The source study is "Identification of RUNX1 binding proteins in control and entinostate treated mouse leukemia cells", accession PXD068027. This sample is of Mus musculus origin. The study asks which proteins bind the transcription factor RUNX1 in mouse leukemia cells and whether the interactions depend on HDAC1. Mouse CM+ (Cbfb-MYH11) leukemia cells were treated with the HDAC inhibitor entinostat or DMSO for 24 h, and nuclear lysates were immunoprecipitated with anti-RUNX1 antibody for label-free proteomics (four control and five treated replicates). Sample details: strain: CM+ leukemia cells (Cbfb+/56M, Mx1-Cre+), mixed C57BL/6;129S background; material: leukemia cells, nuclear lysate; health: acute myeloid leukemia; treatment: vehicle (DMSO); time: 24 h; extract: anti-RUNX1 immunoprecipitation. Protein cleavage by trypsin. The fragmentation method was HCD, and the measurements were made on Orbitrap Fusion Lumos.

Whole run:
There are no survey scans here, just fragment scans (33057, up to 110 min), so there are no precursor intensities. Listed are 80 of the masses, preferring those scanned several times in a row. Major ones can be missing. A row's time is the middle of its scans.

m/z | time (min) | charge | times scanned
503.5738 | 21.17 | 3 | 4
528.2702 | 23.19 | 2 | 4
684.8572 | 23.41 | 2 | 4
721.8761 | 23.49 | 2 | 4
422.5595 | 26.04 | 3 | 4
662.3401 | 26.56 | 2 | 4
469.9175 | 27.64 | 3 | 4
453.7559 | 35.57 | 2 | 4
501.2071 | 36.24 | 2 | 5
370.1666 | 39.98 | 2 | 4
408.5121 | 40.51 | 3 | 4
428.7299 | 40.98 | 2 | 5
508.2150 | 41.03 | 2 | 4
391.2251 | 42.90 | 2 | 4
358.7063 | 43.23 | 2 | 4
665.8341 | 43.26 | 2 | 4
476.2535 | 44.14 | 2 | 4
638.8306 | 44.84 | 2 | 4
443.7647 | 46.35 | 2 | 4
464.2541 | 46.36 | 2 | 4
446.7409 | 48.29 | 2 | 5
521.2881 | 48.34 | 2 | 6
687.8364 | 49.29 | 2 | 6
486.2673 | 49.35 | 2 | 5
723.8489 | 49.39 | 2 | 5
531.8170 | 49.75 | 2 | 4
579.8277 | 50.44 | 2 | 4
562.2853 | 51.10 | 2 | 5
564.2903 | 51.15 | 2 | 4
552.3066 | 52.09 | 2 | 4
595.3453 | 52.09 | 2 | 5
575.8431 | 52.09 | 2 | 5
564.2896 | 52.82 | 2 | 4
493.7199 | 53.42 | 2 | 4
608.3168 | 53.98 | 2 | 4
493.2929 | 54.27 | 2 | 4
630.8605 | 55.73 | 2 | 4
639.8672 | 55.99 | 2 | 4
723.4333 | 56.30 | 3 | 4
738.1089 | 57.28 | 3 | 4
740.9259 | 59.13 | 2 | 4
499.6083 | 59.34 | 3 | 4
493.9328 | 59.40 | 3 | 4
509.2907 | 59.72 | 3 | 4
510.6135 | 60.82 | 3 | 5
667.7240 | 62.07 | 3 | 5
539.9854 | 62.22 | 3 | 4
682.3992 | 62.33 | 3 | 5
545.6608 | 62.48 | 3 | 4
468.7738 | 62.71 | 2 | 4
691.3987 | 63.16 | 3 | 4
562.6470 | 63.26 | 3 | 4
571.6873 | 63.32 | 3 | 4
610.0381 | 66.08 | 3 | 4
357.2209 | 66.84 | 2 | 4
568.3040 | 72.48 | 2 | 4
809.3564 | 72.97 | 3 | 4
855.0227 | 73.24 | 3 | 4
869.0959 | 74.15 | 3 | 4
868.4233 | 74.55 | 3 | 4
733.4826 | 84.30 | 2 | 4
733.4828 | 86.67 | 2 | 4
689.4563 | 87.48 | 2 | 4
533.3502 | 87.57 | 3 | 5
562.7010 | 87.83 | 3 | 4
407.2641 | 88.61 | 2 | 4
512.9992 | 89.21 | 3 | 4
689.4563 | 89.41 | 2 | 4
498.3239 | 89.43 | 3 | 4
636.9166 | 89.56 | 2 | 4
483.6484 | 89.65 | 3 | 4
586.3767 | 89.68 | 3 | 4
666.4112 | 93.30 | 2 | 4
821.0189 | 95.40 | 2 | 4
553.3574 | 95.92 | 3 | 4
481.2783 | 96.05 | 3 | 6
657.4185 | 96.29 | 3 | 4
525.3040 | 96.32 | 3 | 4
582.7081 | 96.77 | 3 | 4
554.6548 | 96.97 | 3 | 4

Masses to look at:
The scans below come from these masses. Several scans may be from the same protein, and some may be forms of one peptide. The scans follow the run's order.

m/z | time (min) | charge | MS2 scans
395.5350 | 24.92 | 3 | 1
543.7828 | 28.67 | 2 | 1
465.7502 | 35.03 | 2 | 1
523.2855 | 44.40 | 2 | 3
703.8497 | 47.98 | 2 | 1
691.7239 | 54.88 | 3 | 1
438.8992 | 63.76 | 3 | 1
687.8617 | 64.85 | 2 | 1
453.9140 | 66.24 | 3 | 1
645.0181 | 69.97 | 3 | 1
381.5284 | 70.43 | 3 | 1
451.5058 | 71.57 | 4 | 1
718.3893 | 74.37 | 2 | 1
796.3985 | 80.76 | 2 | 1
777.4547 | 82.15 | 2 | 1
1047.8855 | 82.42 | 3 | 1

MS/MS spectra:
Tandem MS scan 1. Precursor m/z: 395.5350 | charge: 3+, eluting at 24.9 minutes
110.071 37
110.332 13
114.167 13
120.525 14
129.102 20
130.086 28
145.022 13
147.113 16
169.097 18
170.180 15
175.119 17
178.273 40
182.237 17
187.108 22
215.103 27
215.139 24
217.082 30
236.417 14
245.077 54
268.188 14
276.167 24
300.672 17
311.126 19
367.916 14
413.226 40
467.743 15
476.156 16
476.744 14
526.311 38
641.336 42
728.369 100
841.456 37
Interpretation: VDELSDIHTR
Confidence in the match: 0.99
Labelled peaks: {"175.119": "y1", "276.167": "y2", "413.226": "y3", "526.311": "y4", "641.336": "y5", "728.369": "y6", "841.456": "y7", "215.103": "b2", "476.744": "y8-18(2+)", "187.108": "a2", "217.082": "int DE-28", "245.077": "int DE", "110.071": "imm(H)"}

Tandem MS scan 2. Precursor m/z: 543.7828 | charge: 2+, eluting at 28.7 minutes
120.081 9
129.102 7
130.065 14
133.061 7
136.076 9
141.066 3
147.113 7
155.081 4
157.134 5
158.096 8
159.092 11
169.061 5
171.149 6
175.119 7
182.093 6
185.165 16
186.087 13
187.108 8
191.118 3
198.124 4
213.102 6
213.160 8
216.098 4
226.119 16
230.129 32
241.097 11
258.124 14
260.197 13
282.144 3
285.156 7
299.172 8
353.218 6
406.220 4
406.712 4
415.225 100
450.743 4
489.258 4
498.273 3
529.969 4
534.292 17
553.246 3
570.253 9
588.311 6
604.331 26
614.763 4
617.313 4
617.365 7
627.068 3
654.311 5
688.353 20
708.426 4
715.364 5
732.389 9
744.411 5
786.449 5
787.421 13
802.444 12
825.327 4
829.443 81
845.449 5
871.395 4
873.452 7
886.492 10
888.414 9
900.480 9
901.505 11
Interpretation: WAPQSAGELK
Confidence in the match: 0.99
Labelled peaks: {"147.113": "y1", "260.197": "y2", "604.331": "y6", "732.389": "y7", "829.443": "y8", "415.225": "y8(2+)", "900.480": "y9", "450.743": "y9(2+)", "258.124": "b2", "129.102": "y1-18", "715.364": "y7-17", "406.220": "y8-18(2+)", "406.712": "y8-17(2+)", "553.246": "b5-17", "230.129": "a2", "198.124": "int PQ-28", "216.098": "int QS", "226.119": "int PQ", "570.253": "int PQSAGE", "159.092": "imm(W)"}

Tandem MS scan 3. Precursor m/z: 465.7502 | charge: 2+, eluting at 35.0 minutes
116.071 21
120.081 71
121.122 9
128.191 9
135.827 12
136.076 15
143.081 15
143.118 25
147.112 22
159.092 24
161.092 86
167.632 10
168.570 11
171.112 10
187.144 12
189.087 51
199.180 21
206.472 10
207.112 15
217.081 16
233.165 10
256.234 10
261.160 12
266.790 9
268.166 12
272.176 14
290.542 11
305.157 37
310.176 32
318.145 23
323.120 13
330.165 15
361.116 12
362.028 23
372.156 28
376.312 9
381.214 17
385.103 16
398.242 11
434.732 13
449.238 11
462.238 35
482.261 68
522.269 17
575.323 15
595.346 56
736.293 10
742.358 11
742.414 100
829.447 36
Interpretation: TSFLTAYK
Confidence in the match: 0.99
Labelled peaks: {"147.112": "y1", "310.176": "y2", "381.214": "y3", "482.261": "y4", "595.346": "y5", "742.414": "y6", "829.447": "y7", "189.087": "b2", "449.238": "b4", "318.145": "b3-18", "161.092": "a2", "233.165": "int FL-28", "261.160": "int FL", "120.081": "imm(F)", "136.076": "imm(Y)"}

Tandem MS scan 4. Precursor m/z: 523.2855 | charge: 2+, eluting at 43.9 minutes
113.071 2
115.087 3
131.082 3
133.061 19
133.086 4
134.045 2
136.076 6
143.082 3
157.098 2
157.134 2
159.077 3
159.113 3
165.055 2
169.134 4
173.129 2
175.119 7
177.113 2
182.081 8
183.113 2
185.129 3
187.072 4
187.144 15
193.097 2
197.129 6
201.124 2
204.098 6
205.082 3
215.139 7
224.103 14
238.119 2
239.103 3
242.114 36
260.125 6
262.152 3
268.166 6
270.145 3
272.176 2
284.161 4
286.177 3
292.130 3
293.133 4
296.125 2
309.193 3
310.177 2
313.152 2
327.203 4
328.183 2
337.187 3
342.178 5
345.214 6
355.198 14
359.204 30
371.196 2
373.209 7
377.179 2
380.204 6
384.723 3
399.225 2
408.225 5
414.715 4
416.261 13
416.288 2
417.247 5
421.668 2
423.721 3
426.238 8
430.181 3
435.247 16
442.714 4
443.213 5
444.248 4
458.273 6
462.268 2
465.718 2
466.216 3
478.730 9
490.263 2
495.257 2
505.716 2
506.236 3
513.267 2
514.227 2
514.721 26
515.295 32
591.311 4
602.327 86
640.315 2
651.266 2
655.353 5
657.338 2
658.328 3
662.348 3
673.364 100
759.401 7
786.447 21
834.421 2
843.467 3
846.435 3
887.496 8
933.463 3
Interpretation: ASTLASGVPSR
Confidence in the match: 0.99
Labelled peaks: {"175.119": "y1", "262.152": "y2", "359.204": "y3", "458.273": "y4", "515.295": "y5", "602.327": "y6", "673.364": "y7", "337.187": "y7(2+)", "786.447": "y8", "887.496": "y9", "159.077": "b2", "260.125": "b3", "373.209": "b4", "444.248": "b5", "342.178": "y3-17", "655.353": "y7-18", "328.183": "y7-18(2+)", "384.723": "y8-18(2+)", "435.247": "y9-18(2+)", "242.114": "b3-18", "355.198": "b4-18", "426.238": "b5-18", "513.267": "b6-18", "131.082": "a2", "345.214": "a4", "157.098": "int GV", "157.134": "int LA-28", "169.134": "int VP-28", "185.129": "int LA", "187.144": "int TL-28", "197.129": "int VP", "215.139": "int TL", "268.166": "int TLA-18", "284.161": "int VPS", "286.177": "int TLA"}

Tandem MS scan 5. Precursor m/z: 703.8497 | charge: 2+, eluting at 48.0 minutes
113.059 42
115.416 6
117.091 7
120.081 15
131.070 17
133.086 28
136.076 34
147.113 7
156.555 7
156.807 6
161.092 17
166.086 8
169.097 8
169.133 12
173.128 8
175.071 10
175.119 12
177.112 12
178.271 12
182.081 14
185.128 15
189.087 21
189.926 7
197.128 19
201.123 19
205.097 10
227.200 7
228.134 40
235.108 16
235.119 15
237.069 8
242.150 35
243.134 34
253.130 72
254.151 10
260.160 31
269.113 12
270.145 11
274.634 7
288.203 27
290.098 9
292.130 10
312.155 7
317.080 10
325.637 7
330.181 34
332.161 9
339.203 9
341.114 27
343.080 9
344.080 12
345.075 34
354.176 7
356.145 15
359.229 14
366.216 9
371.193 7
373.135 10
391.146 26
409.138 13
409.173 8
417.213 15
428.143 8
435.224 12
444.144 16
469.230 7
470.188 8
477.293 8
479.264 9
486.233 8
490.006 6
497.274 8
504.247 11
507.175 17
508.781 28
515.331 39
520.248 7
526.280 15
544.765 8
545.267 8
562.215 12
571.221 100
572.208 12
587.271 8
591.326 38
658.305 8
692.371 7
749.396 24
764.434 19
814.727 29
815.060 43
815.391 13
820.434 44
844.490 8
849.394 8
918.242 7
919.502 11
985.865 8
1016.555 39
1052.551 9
Interpretation: TSSDPVAGTPQIPH
Confidence in the match: 0.99
Labelled peaks: {"253.130": "y2", "366.216": "y3", "591.326": "y5", "692.371": "y6", "749.396": "y7", "820.434": "y8", "919.502": "y9", "1016.555": "y10", "508.781": "y10(2+)", "189.087": "b2", "391.146": "b4", "587.271": "b6", "658.305": "b7", "235.119": "y2-18", "373.135": "b4-18", "470.188": "b5-18", "161.092": "a2", "228.134": "int VAG", "290.098": "int SSD", "312.155": "int DPV", "339.203": "int PQI"}

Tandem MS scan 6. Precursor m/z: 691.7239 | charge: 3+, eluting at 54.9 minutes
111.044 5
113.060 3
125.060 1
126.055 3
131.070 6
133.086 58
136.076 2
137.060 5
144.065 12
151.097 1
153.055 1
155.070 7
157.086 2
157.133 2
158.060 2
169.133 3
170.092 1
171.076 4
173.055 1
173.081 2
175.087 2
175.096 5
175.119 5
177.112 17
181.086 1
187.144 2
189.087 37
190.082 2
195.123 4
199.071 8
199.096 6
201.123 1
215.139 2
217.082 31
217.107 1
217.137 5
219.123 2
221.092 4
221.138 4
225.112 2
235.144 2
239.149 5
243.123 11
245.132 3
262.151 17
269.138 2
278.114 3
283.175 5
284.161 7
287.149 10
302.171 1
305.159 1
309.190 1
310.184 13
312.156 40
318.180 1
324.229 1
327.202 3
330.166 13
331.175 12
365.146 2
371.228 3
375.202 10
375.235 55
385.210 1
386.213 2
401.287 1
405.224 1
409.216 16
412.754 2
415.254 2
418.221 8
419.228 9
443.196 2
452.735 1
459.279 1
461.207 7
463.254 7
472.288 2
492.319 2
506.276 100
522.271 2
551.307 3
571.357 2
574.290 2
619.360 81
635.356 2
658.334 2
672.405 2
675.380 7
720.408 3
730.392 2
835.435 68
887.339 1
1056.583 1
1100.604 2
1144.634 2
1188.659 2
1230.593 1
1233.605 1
Interpretation: PSVFLFPPKPKDTLMISR
Confidence in the match: 0.45
Could also be: PSVFIFPPKPKDTLMISR (0.45)
These differ only by I and L, which have the same mass.
Labelled peaks (first sequence): {"175.119": "y1", "262.151": "y2", "375.235": "y3", "506.276": "y4", "619.360": "y5", "310.184": "y5(2+)", "720.408": "y6", "835.435": "y7", "418.221": "y7(2+)", "284.161": "b3", "245.132": "y4-17(2+)", "409.216": "y7-18(2+)", "187.144": "int TL-28", "189.087": "int DT-28", "199.071": "int DT-18", "201.123": "int IS", "215.139": "int TL", "217.082": "int DT", "312.156": "int DTL-18", "330.166": "int DTL", "461.207": "int DTLM"}

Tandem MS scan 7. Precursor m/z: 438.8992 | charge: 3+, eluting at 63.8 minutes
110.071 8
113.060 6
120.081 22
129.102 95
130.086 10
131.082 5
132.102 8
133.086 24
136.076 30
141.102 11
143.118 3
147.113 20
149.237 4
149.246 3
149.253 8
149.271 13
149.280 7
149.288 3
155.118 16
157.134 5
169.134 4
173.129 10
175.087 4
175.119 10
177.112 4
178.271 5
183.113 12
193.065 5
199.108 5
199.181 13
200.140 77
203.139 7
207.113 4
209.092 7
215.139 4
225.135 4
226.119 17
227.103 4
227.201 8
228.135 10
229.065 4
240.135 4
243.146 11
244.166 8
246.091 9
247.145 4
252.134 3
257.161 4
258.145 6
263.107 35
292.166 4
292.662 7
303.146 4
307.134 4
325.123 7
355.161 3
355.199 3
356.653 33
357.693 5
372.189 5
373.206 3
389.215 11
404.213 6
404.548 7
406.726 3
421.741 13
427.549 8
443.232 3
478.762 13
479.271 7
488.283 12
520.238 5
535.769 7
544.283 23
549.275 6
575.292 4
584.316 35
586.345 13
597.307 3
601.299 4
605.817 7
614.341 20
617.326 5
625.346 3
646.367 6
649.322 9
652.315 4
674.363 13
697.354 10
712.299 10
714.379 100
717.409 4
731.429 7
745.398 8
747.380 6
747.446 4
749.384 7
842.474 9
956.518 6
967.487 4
Interpretation: NIMNKPEVNQK
Confidence in the match: 0.99
Labelled peaks: {"147.113": "y1", "389.215": "y3", "488.283": "y4", "617.326": "y5", "714.379": "y6", "357.693": "y6(2+)", "842.474": "y7", "421.741": "y7(2+)", "956.518": "y8", "478.762": "y8(2+)", "544.283": "y9(2+)", "228.135": "b2", "129.102": "y1-18", "130.086": "y1-17", "257.161": "y2-18", "258.145": "y2-17", "372.189": "y3-17", "697.354": "y6-17", "535.769": "y9-17(2+)", "200.140": "a2", "355.199": "int KPE"}

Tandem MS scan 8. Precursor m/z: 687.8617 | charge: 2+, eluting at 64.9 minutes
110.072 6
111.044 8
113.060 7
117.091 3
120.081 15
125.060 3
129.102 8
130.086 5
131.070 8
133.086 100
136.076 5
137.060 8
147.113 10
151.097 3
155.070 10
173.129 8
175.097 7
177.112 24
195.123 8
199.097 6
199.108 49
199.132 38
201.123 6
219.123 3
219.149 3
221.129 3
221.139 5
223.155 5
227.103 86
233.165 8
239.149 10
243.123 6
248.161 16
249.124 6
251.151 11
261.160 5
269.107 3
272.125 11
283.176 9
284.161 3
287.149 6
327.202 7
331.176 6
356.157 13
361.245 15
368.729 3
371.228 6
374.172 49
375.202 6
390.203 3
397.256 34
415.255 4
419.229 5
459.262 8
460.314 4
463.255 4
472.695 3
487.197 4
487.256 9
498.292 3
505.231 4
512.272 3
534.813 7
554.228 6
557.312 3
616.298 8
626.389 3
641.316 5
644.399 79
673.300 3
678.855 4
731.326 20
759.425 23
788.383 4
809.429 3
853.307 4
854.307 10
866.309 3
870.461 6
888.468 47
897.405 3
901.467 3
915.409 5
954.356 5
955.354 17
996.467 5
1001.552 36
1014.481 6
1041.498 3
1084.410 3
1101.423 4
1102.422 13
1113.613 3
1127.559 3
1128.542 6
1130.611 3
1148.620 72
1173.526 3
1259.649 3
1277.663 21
Interpretation: PEFLEDPSVLTK
Confidence in the match: 0.99
Labelled peaks: {"147.113": "y1", "248.161": "y2", "361.245": "y3", "460.314": "y4", "644.399": "y6", "759.425": "y7", "888.468": "y8", "1001.552": "y9", "1148.620": "y10", "1277.663": "y11", "227.103": "b2", "374.172": "b3", "487.256": "b4", "616.298": "b5", "731.326": "b6", "915.409": "b8", "1014.481": "b9", "1127.559": "b10", "129.102": "y1-18", "130.086": "y1-17", "626.389": "y6-18", "870.461": "y8-18", "1130.611": "y10-18", "1259.649": "y11-18", "356.157": "b3-18", "897.405": "b8-18", "996.467": "b9-18", "199.108": "a2", "459.262": "a4", "678.855": "prec-18(2+)", "233.165": "int FL-28", "261.160": "int FL", "284.161": "int PSV", "390.203": "int EFL", "498.292": "int PSVLT", "505.231": "int FLED", "120.081": "imm(F)"}

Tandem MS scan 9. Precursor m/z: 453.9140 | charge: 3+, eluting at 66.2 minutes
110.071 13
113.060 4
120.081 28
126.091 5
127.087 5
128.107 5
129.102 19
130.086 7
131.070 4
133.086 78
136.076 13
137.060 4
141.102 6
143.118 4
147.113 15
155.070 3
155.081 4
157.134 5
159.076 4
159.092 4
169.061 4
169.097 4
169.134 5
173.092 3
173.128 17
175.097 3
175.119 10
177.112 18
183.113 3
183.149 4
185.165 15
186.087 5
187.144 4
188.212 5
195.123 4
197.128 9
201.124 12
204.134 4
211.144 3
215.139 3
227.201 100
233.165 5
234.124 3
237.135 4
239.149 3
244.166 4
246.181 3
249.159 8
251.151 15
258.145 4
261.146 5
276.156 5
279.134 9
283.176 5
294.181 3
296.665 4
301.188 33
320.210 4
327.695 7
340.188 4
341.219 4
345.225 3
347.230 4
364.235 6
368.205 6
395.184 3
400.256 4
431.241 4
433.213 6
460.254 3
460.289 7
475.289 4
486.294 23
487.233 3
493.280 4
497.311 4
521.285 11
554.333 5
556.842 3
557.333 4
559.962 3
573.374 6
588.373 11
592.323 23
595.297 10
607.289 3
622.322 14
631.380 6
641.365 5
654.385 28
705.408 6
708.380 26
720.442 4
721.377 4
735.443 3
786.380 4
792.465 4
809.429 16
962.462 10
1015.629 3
Interpretation: LHLEEPSGPVPGK
Confidence in the match: 0.99
Labelled peaks: {"147.113": "y1", "204.134": "y2", "301.188": "y3", "400.256": "y4", "497.311": "y5", "249.159": "y5(2+)", "554.333": "y6", "641.365": "y7", "251.151": "b2", "364.235": "b3", "493.280": "b4", "622.322": "b5", "129.102": "y1-18", "130.086": "y1-17", "283.176": "y3-18", "110.071": "imm(H)"}

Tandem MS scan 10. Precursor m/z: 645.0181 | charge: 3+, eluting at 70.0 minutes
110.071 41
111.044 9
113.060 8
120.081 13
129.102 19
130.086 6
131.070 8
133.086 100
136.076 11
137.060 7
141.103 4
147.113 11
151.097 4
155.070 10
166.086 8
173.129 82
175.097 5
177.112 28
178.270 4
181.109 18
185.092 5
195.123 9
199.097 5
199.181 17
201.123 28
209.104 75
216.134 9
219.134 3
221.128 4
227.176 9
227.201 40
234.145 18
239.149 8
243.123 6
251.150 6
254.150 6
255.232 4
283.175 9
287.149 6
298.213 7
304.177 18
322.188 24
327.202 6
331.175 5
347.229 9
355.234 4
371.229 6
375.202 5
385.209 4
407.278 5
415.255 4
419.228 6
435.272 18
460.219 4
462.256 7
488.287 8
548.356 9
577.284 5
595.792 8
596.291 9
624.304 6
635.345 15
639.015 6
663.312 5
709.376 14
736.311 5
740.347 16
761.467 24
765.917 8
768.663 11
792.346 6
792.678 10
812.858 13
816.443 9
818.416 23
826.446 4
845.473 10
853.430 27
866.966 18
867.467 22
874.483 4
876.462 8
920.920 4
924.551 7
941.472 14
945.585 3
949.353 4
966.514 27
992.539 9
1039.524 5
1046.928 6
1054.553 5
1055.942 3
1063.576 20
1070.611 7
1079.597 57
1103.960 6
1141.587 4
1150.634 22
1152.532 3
Interpretation: SLTTLGVEVSKPPPQHDK
Confidence in the match: 0.90
Labelled peaks: {"147.113": "y1", "624.304": "y5", "818.416": "y7", "709.376": "y13(2+)", "765.917": "y14(2+)", "816.443": "y15(2+)", "866.966": "y16(2+)", "201.123": "b2", "129.102": "y1-18", "130.086": "y1-17", "385.209": "b4-18", "173.129": "a2", "639.015": "prec-18(3+)", "110.071": "imm(H)", "867.467": "y16(2+) M+1"}

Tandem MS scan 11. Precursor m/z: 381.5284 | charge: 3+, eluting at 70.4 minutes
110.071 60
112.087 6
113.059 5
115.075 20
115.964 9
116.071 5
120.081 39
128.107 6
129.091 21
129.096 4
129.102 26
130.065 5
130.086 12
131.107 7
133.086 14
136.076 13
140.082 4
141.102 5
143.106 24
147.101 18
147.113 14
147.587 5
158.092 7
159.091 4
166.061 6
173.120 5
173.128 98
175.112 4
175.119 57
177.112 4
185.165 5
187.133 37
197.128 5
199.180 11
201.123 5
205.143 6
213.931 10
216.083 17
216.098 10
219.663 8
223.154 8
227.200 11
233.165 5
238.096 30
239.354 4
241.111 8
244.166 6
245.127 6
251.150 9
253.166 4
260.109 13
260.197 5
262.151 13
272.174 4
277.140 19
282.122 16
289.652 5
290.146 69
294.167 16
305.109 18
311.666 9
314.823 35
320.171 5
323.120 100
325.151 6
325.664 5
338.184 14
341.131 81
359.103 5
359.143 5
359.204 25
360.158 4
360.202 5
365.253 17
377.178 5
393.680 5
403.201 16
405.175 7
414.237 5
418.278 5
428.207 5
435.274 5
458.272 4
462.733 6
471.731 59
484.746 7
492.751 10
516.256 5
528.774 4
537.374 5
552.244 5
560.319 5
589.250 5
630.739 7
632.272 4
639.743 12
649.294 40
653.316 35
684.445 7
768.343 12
Interpretation: SLHRPFDDR
Confidence in the match: 0.99
Labelled peaks: {"175.119": "y1", "290.146": "y2", "405.175": "y3", "552.244": "y4", "649.294": "y5", "325.151": "y5(2+)", "403.201": "y6(2+)", "471.731": "y7(2+)", "314.823": "y7(3+)", "201.123": "b2", "338.184": "b3", "158.092": "y1-17", "632.272": "y5-17", "320.171": "b3-18", "173.128": "a2", "360.158": "int PFD", "516.256": "int RPFD", "110.071": "imm(H)", "112.087": "imm(R-17)", "120.081": "imm(F)"}

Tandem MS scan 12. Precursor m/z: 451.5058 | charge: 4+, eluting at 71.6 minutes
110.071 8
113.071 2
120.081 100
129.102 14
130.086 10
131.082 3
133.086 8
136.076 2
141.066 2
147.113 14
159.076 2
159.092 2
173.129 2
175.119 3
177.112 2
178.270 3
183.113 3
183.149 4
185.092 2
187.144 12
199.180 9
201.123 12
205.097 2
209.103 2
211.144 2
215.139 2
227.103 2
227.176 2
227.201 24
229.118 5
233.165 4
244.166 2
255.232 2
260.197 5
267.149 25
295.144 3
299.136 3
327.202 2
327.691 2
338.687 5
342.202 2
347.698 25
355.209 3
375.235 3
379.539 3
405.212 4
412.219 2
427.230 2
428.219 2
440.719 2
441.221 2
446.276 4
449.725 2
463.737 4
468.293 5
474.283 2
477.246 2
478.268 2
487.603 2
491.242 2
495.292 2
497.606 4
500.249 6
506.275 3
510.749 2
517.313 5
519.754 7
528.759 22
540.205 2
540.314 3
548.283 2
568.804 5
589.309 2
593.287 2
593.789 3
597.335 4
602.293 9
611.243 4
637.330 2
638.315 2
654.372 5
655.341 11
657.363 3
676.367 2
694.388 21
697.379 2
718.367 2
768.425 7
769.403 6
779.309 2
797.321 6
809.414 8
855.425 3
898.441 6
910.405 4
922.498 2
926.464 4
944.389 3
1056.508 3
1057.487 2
Interpretation: DLKPSNILLDPELHAK
Confidence in the match: 0.99
Labelled peaks: {"147.113": "y1", "355.209": "y3", "468.293": "y4", "597.335": "y5", "694.388": "y6", "347.698": "y6(2+)", "809.414": "y7", "405.212": "y7(2+)", "922.498": "y8", "229.118": "b2", "655.341": "b6", "768.425": "b7", "129.102": "y1-18", "130.086": "y1-17", "637.330": "b6-18", "638.315": "b6-17", "201.123": "a2", "299.136": "int PSN", "342.202": "int LLD", "412.219": "int PSNI", "427.230": "int KPSN", "477.246": "int PELH", "548.283": "int PELHA", "110.071": "imm(H)"}
Probable co-eluting peptide: FFGTEDHAWIK, charge 3, m/z 450.89; its peaks: y2 260.197, b2 295.144, y3 446.276, y4 517.313, y5 654.372, y6 769.403, y7 898.441, y9 1056.508

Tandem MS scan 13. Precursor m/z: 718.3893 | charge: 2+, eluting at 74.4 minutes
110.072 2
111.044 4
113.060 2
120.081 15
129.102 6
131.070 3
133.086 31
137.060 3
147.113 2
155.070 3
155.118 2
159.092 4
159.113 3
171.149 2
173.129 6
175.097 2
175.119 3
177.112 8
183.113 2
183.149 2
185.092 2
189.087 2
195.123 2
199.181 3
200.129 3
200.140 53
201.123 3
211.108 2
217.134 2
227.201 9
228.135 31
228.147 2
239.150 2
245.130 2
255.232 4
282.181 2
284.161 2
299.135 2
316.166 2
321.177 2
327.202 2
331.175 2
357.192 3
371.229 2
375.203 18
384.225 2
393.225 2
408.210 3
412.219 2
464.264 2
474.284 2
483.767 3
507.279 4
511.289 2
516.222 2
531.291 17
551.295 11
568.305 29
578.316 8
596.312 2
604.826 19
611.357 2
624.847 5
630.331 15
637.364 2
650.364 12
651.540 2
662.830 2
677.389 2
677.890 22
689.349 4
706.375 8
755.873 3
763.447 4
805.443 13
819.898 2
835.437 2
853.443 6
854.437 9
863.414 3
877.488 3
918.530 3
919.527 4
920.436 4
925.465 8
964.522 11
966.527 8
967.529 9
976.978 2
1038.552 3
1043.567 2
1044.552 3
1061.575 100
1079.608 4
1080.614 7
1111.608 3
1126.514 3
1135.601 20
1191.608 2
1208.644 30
Interpretation: NIFPSNLVSAAFR
Confidence in the match: 0.99
Labelled peaks: {"175.119": "y1", "393.225": "y3", "464.264": "y4", "551.295": "y5", "650.364": "y6", "763.447": "y7", "877.488": "y8", "964.522": "y9", "1061.575": "y10", "531.291": "y10(2+)", "1208.644": "y11", "604.826": "y11(2+)", "228.135": "b2", "375.203": "b3", "1044.552": "y10-17", "1191.608": "y11-17", "596.312": "y11-17(2+)", "211.108": "b2-17", "357.192": "b3-18", "200.140": "a2", "185.092": "int PS", "217.134": "int FP-28", "245.130": "int FP", "299.135": "int PSN", "327.202": "int NLV", "371.229": "int LVSA", "412.219": "int PSNL", "511.289": "int PSNLV", "120.081": "imm(F)"}

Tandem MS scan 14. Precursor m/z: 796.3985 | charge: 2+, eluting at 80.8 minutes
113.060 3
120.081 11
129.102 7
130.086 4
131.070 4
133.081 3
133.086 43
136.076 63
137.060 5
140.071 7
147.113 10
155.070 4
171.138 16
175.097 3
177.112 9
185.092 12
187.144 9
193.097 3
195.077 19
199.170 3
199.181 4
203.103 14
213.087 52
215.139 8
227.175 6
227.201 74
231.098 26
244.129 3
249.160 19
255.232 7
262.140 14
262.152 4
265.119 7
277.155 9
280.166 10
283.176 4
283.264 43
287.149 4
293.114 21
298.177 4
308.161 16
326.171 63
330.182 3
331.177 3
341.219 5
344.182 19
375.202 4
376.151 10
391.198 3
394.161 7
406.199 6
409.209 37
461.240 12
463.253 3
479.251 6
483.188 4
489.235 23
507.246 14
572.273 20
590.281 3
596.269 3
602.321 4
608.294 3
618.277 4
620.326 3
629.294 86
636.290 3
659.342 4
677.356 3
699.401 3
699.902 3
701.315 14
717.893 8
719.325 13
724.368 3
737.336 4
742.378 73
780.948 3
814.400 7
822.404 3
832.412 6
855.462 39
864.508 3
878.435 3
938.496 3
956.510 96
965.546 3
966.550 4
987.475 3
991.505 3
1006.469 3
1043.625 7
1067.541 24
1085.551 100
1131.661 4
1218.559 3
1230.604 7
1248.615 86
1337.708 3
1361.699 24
Interpretation: ETLYETIIGYFDK
Confidence in the match: 0.99
Labelled peaks: {"147.113": "y1", "262.140": "y2", "409.209": "y3", "572.273": "y4", "629.294": "y5", "742.378": "y6", "855.462": "y7", "956.510": "y8", "1085.551": "y9", "1248.615": "y10", "1361.699": "y11", "231.098": "b2", "344.182": "b3", "507.246": "b4", "636.290": "b5", "737.336": "b6", "129.102": "y1-18", "130.086": "y1-17", "244.129": "y2-18", "391.198": "y3-18", "724.368": "y6-18", "938.496": "y8-18", "1067.541": "y9-18", "1230.604": "y10-18", "213.087": "b2-18", "326.171": "b3-18", "489.235": "b4-18", "618.277": "b5-18", "719.325": "b6-18", "832.412": "b7-18", "203.103": "a2", "479.251": "a4", "608.294": "a5", "187.144": "int TL-28", "199.181": "int II-28", "215.139": "int TL", "227.175": "int II", "249.160": "int LY-28", "265.119": "int YE-28", "277.155": "int LY", "293.114": "int YE", "376.151": "int YET-18", "394.161": "int YET", "406.199": "int LYE", "483.188": "int GYFD", "120.081": "imm(F)", "136.076": "imm(Y)"}

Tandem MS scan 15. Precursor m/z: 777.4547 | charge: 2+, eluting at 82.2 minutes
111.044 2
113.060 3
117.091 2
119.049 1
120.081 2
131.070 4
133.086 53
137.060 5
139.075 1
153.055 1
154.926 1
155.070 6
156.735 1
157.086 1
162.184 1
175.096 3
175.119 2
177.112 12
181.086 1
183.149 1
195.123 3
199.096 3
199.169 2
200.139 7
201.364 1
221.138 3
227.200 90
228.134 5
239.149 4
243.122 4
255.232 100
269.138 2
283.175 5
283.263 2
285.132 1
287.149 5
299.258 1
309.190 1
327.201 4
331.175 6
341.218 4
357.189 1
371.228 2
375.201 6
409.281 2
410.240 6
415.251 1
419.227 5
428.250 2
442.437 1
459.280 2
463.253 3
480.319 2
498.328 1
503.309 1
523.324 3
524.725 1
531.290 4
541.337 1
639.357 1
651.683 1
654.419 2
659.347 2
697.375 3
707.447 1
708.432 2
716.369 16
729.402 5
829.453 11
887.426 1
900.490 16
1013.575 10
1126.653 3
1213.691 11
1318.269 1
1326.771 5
Interpretation: NLLSLLALGQGALDR
Confidence in the match: 0.99
Labelled peaks: {"175.119": "y1", "531.290": "y5", "659.347": "y6", "716.369": "y7", "829.453": "y8", "900.490": "y9", "1013.575": "y10", "1126.653": "y11", "1213.691": "y12", "1326.771": "y13", "228.134": "b2", "341.218": "b3", "428.250": "b4", "541.337": "b5", "654.419": "b6", "410.240": "b4-18", "523.324": "b5-18", "707.447": "b7-18", "708.432": "b7-17", "200.139": "a2"}

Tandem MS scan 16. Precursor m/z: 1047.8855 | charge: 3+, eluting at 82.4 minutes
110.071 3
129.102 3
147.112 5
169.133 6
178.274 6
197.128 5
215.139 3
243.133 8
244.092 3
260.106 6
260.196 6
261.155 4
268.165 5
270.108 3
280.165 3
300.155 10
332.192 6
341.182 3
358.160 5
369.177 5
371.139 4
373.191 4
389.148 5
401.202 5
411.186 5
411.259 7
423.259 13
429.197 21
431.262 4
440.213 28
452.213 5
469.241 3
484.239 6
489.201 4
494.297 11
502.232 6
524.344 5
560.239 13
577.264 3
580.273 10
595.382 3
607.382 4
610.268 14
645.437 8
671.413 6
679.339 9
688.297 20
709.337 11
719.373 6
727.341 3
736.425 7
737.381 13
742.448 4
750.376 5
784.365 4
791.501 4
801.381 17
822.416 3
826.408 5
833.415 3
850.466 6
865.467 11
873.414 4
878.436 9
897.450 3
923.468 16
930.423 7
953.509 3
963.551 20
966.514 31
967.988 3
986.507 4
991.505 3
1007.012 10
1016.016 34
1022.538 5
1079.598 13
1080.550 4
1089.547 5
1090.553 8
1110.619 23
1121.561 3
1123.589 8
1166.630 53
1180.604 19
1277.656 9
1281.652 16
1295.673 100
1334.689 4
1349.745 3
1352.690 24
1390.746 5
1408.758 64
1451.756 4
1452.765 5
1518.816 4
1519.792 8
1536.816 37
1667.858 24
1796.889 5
Interpretation: VLDELTLSKSDLEM[+15.9949]QIESLN[+0.9840]EELAYLK selected as M+1
Confidence in the match: 0.55
Could also be: VLDELTLSKSDLEM[+15.9949]QIESLNEELAYLK selected as M+2 (0.05)
The 1 Da shift has two readings: isotope or deamidation.
Labelled peaks (first sequence): {"147.112": "y1", "260.196": "y2", "423.259": "y3", "494.297": "y4", "607.382": "y5", "736.425": "y6", "865.467": "y7", "1180.604": "y10", "129.102": "y1-18"}

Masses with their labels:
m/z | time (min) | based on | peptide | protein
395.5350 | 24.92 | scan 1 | VDELSDIHTR | Arhgef2
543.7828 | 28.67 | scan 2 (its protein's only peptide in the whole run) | WAPQSAGELK | Atad5 (rests on one peptide)
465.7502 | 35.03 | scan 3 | TSFLTAYK | Dock2
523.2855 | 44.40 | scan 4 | ASTLASGVPSR | -
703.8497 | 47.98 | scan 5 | TSSDPVAGTPQIPH | Ripk3
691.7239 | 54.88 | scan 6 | PSVFLFPPKPKDTLMISR (I or L uncertain) | -
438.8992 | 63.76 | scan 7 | NIMNKPEVNQK | Kif11
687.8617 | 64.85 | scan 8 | PEFLEDPSVLTK | Tmpo
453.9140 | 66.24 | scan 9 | LHLEEPSGPVPGK | Ripk3
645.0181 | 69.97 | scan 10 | SLTTLGVEVSKPPPQHDK | Tmpo
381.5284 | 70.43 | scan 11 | SLHRPFDDR | Arhgef2
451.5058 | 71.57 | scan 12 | DLKPSNILLDPELHAK | Ripk3
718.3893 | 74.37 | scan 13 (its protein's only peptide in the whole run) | NIFPSNLVSAAFR | Slc1a5 (rests on one peptide)
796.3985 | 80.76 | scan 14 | ETLYETIIGYFDK | Dock2
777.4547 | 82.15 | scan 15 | NLLSLLALGQGALDR | Slc39a4
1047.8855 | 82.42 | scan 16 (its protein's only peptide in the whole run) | VLDELTLSKSDLEM[+15.9949]QIESLN[+0.9840]EELAYLK selected as M+1 (uncertain) | Krt10 (or a close relative), a contaminant, if the peptide is right (rests on one peptide)

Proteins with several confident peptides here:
- Scans 1 and 11: 2 peptides of Rho guanine nucleotide exchange factor 2 (Arhgef2, Q60875). These scans cover residues 284-293 and 916-924 of its 985 residues.
- Scans 3 and 14: 2 peptides of Dedicator of cytokinesis protein 2 (Dock2, Q8C3J5). These scans cover residues 1277-1289 and 1466-1473 of its 1828 residues.
- Scans 5, 9 and 12: 3 peptides of Receptor-interacting serine/threonine-protein kinase 3 (Ripk3, Q9QZL0). These scans cover residues 143-158, 347-359 and 378-391 of its 486 residues.
- Scans 8 and 10: 2 peptides of Lamina-associated polypeptide 2, isoforms alpha/zeta (Tmpo, Q61033). These scans cover residues 2-13 and 466-483 of its 693 residues.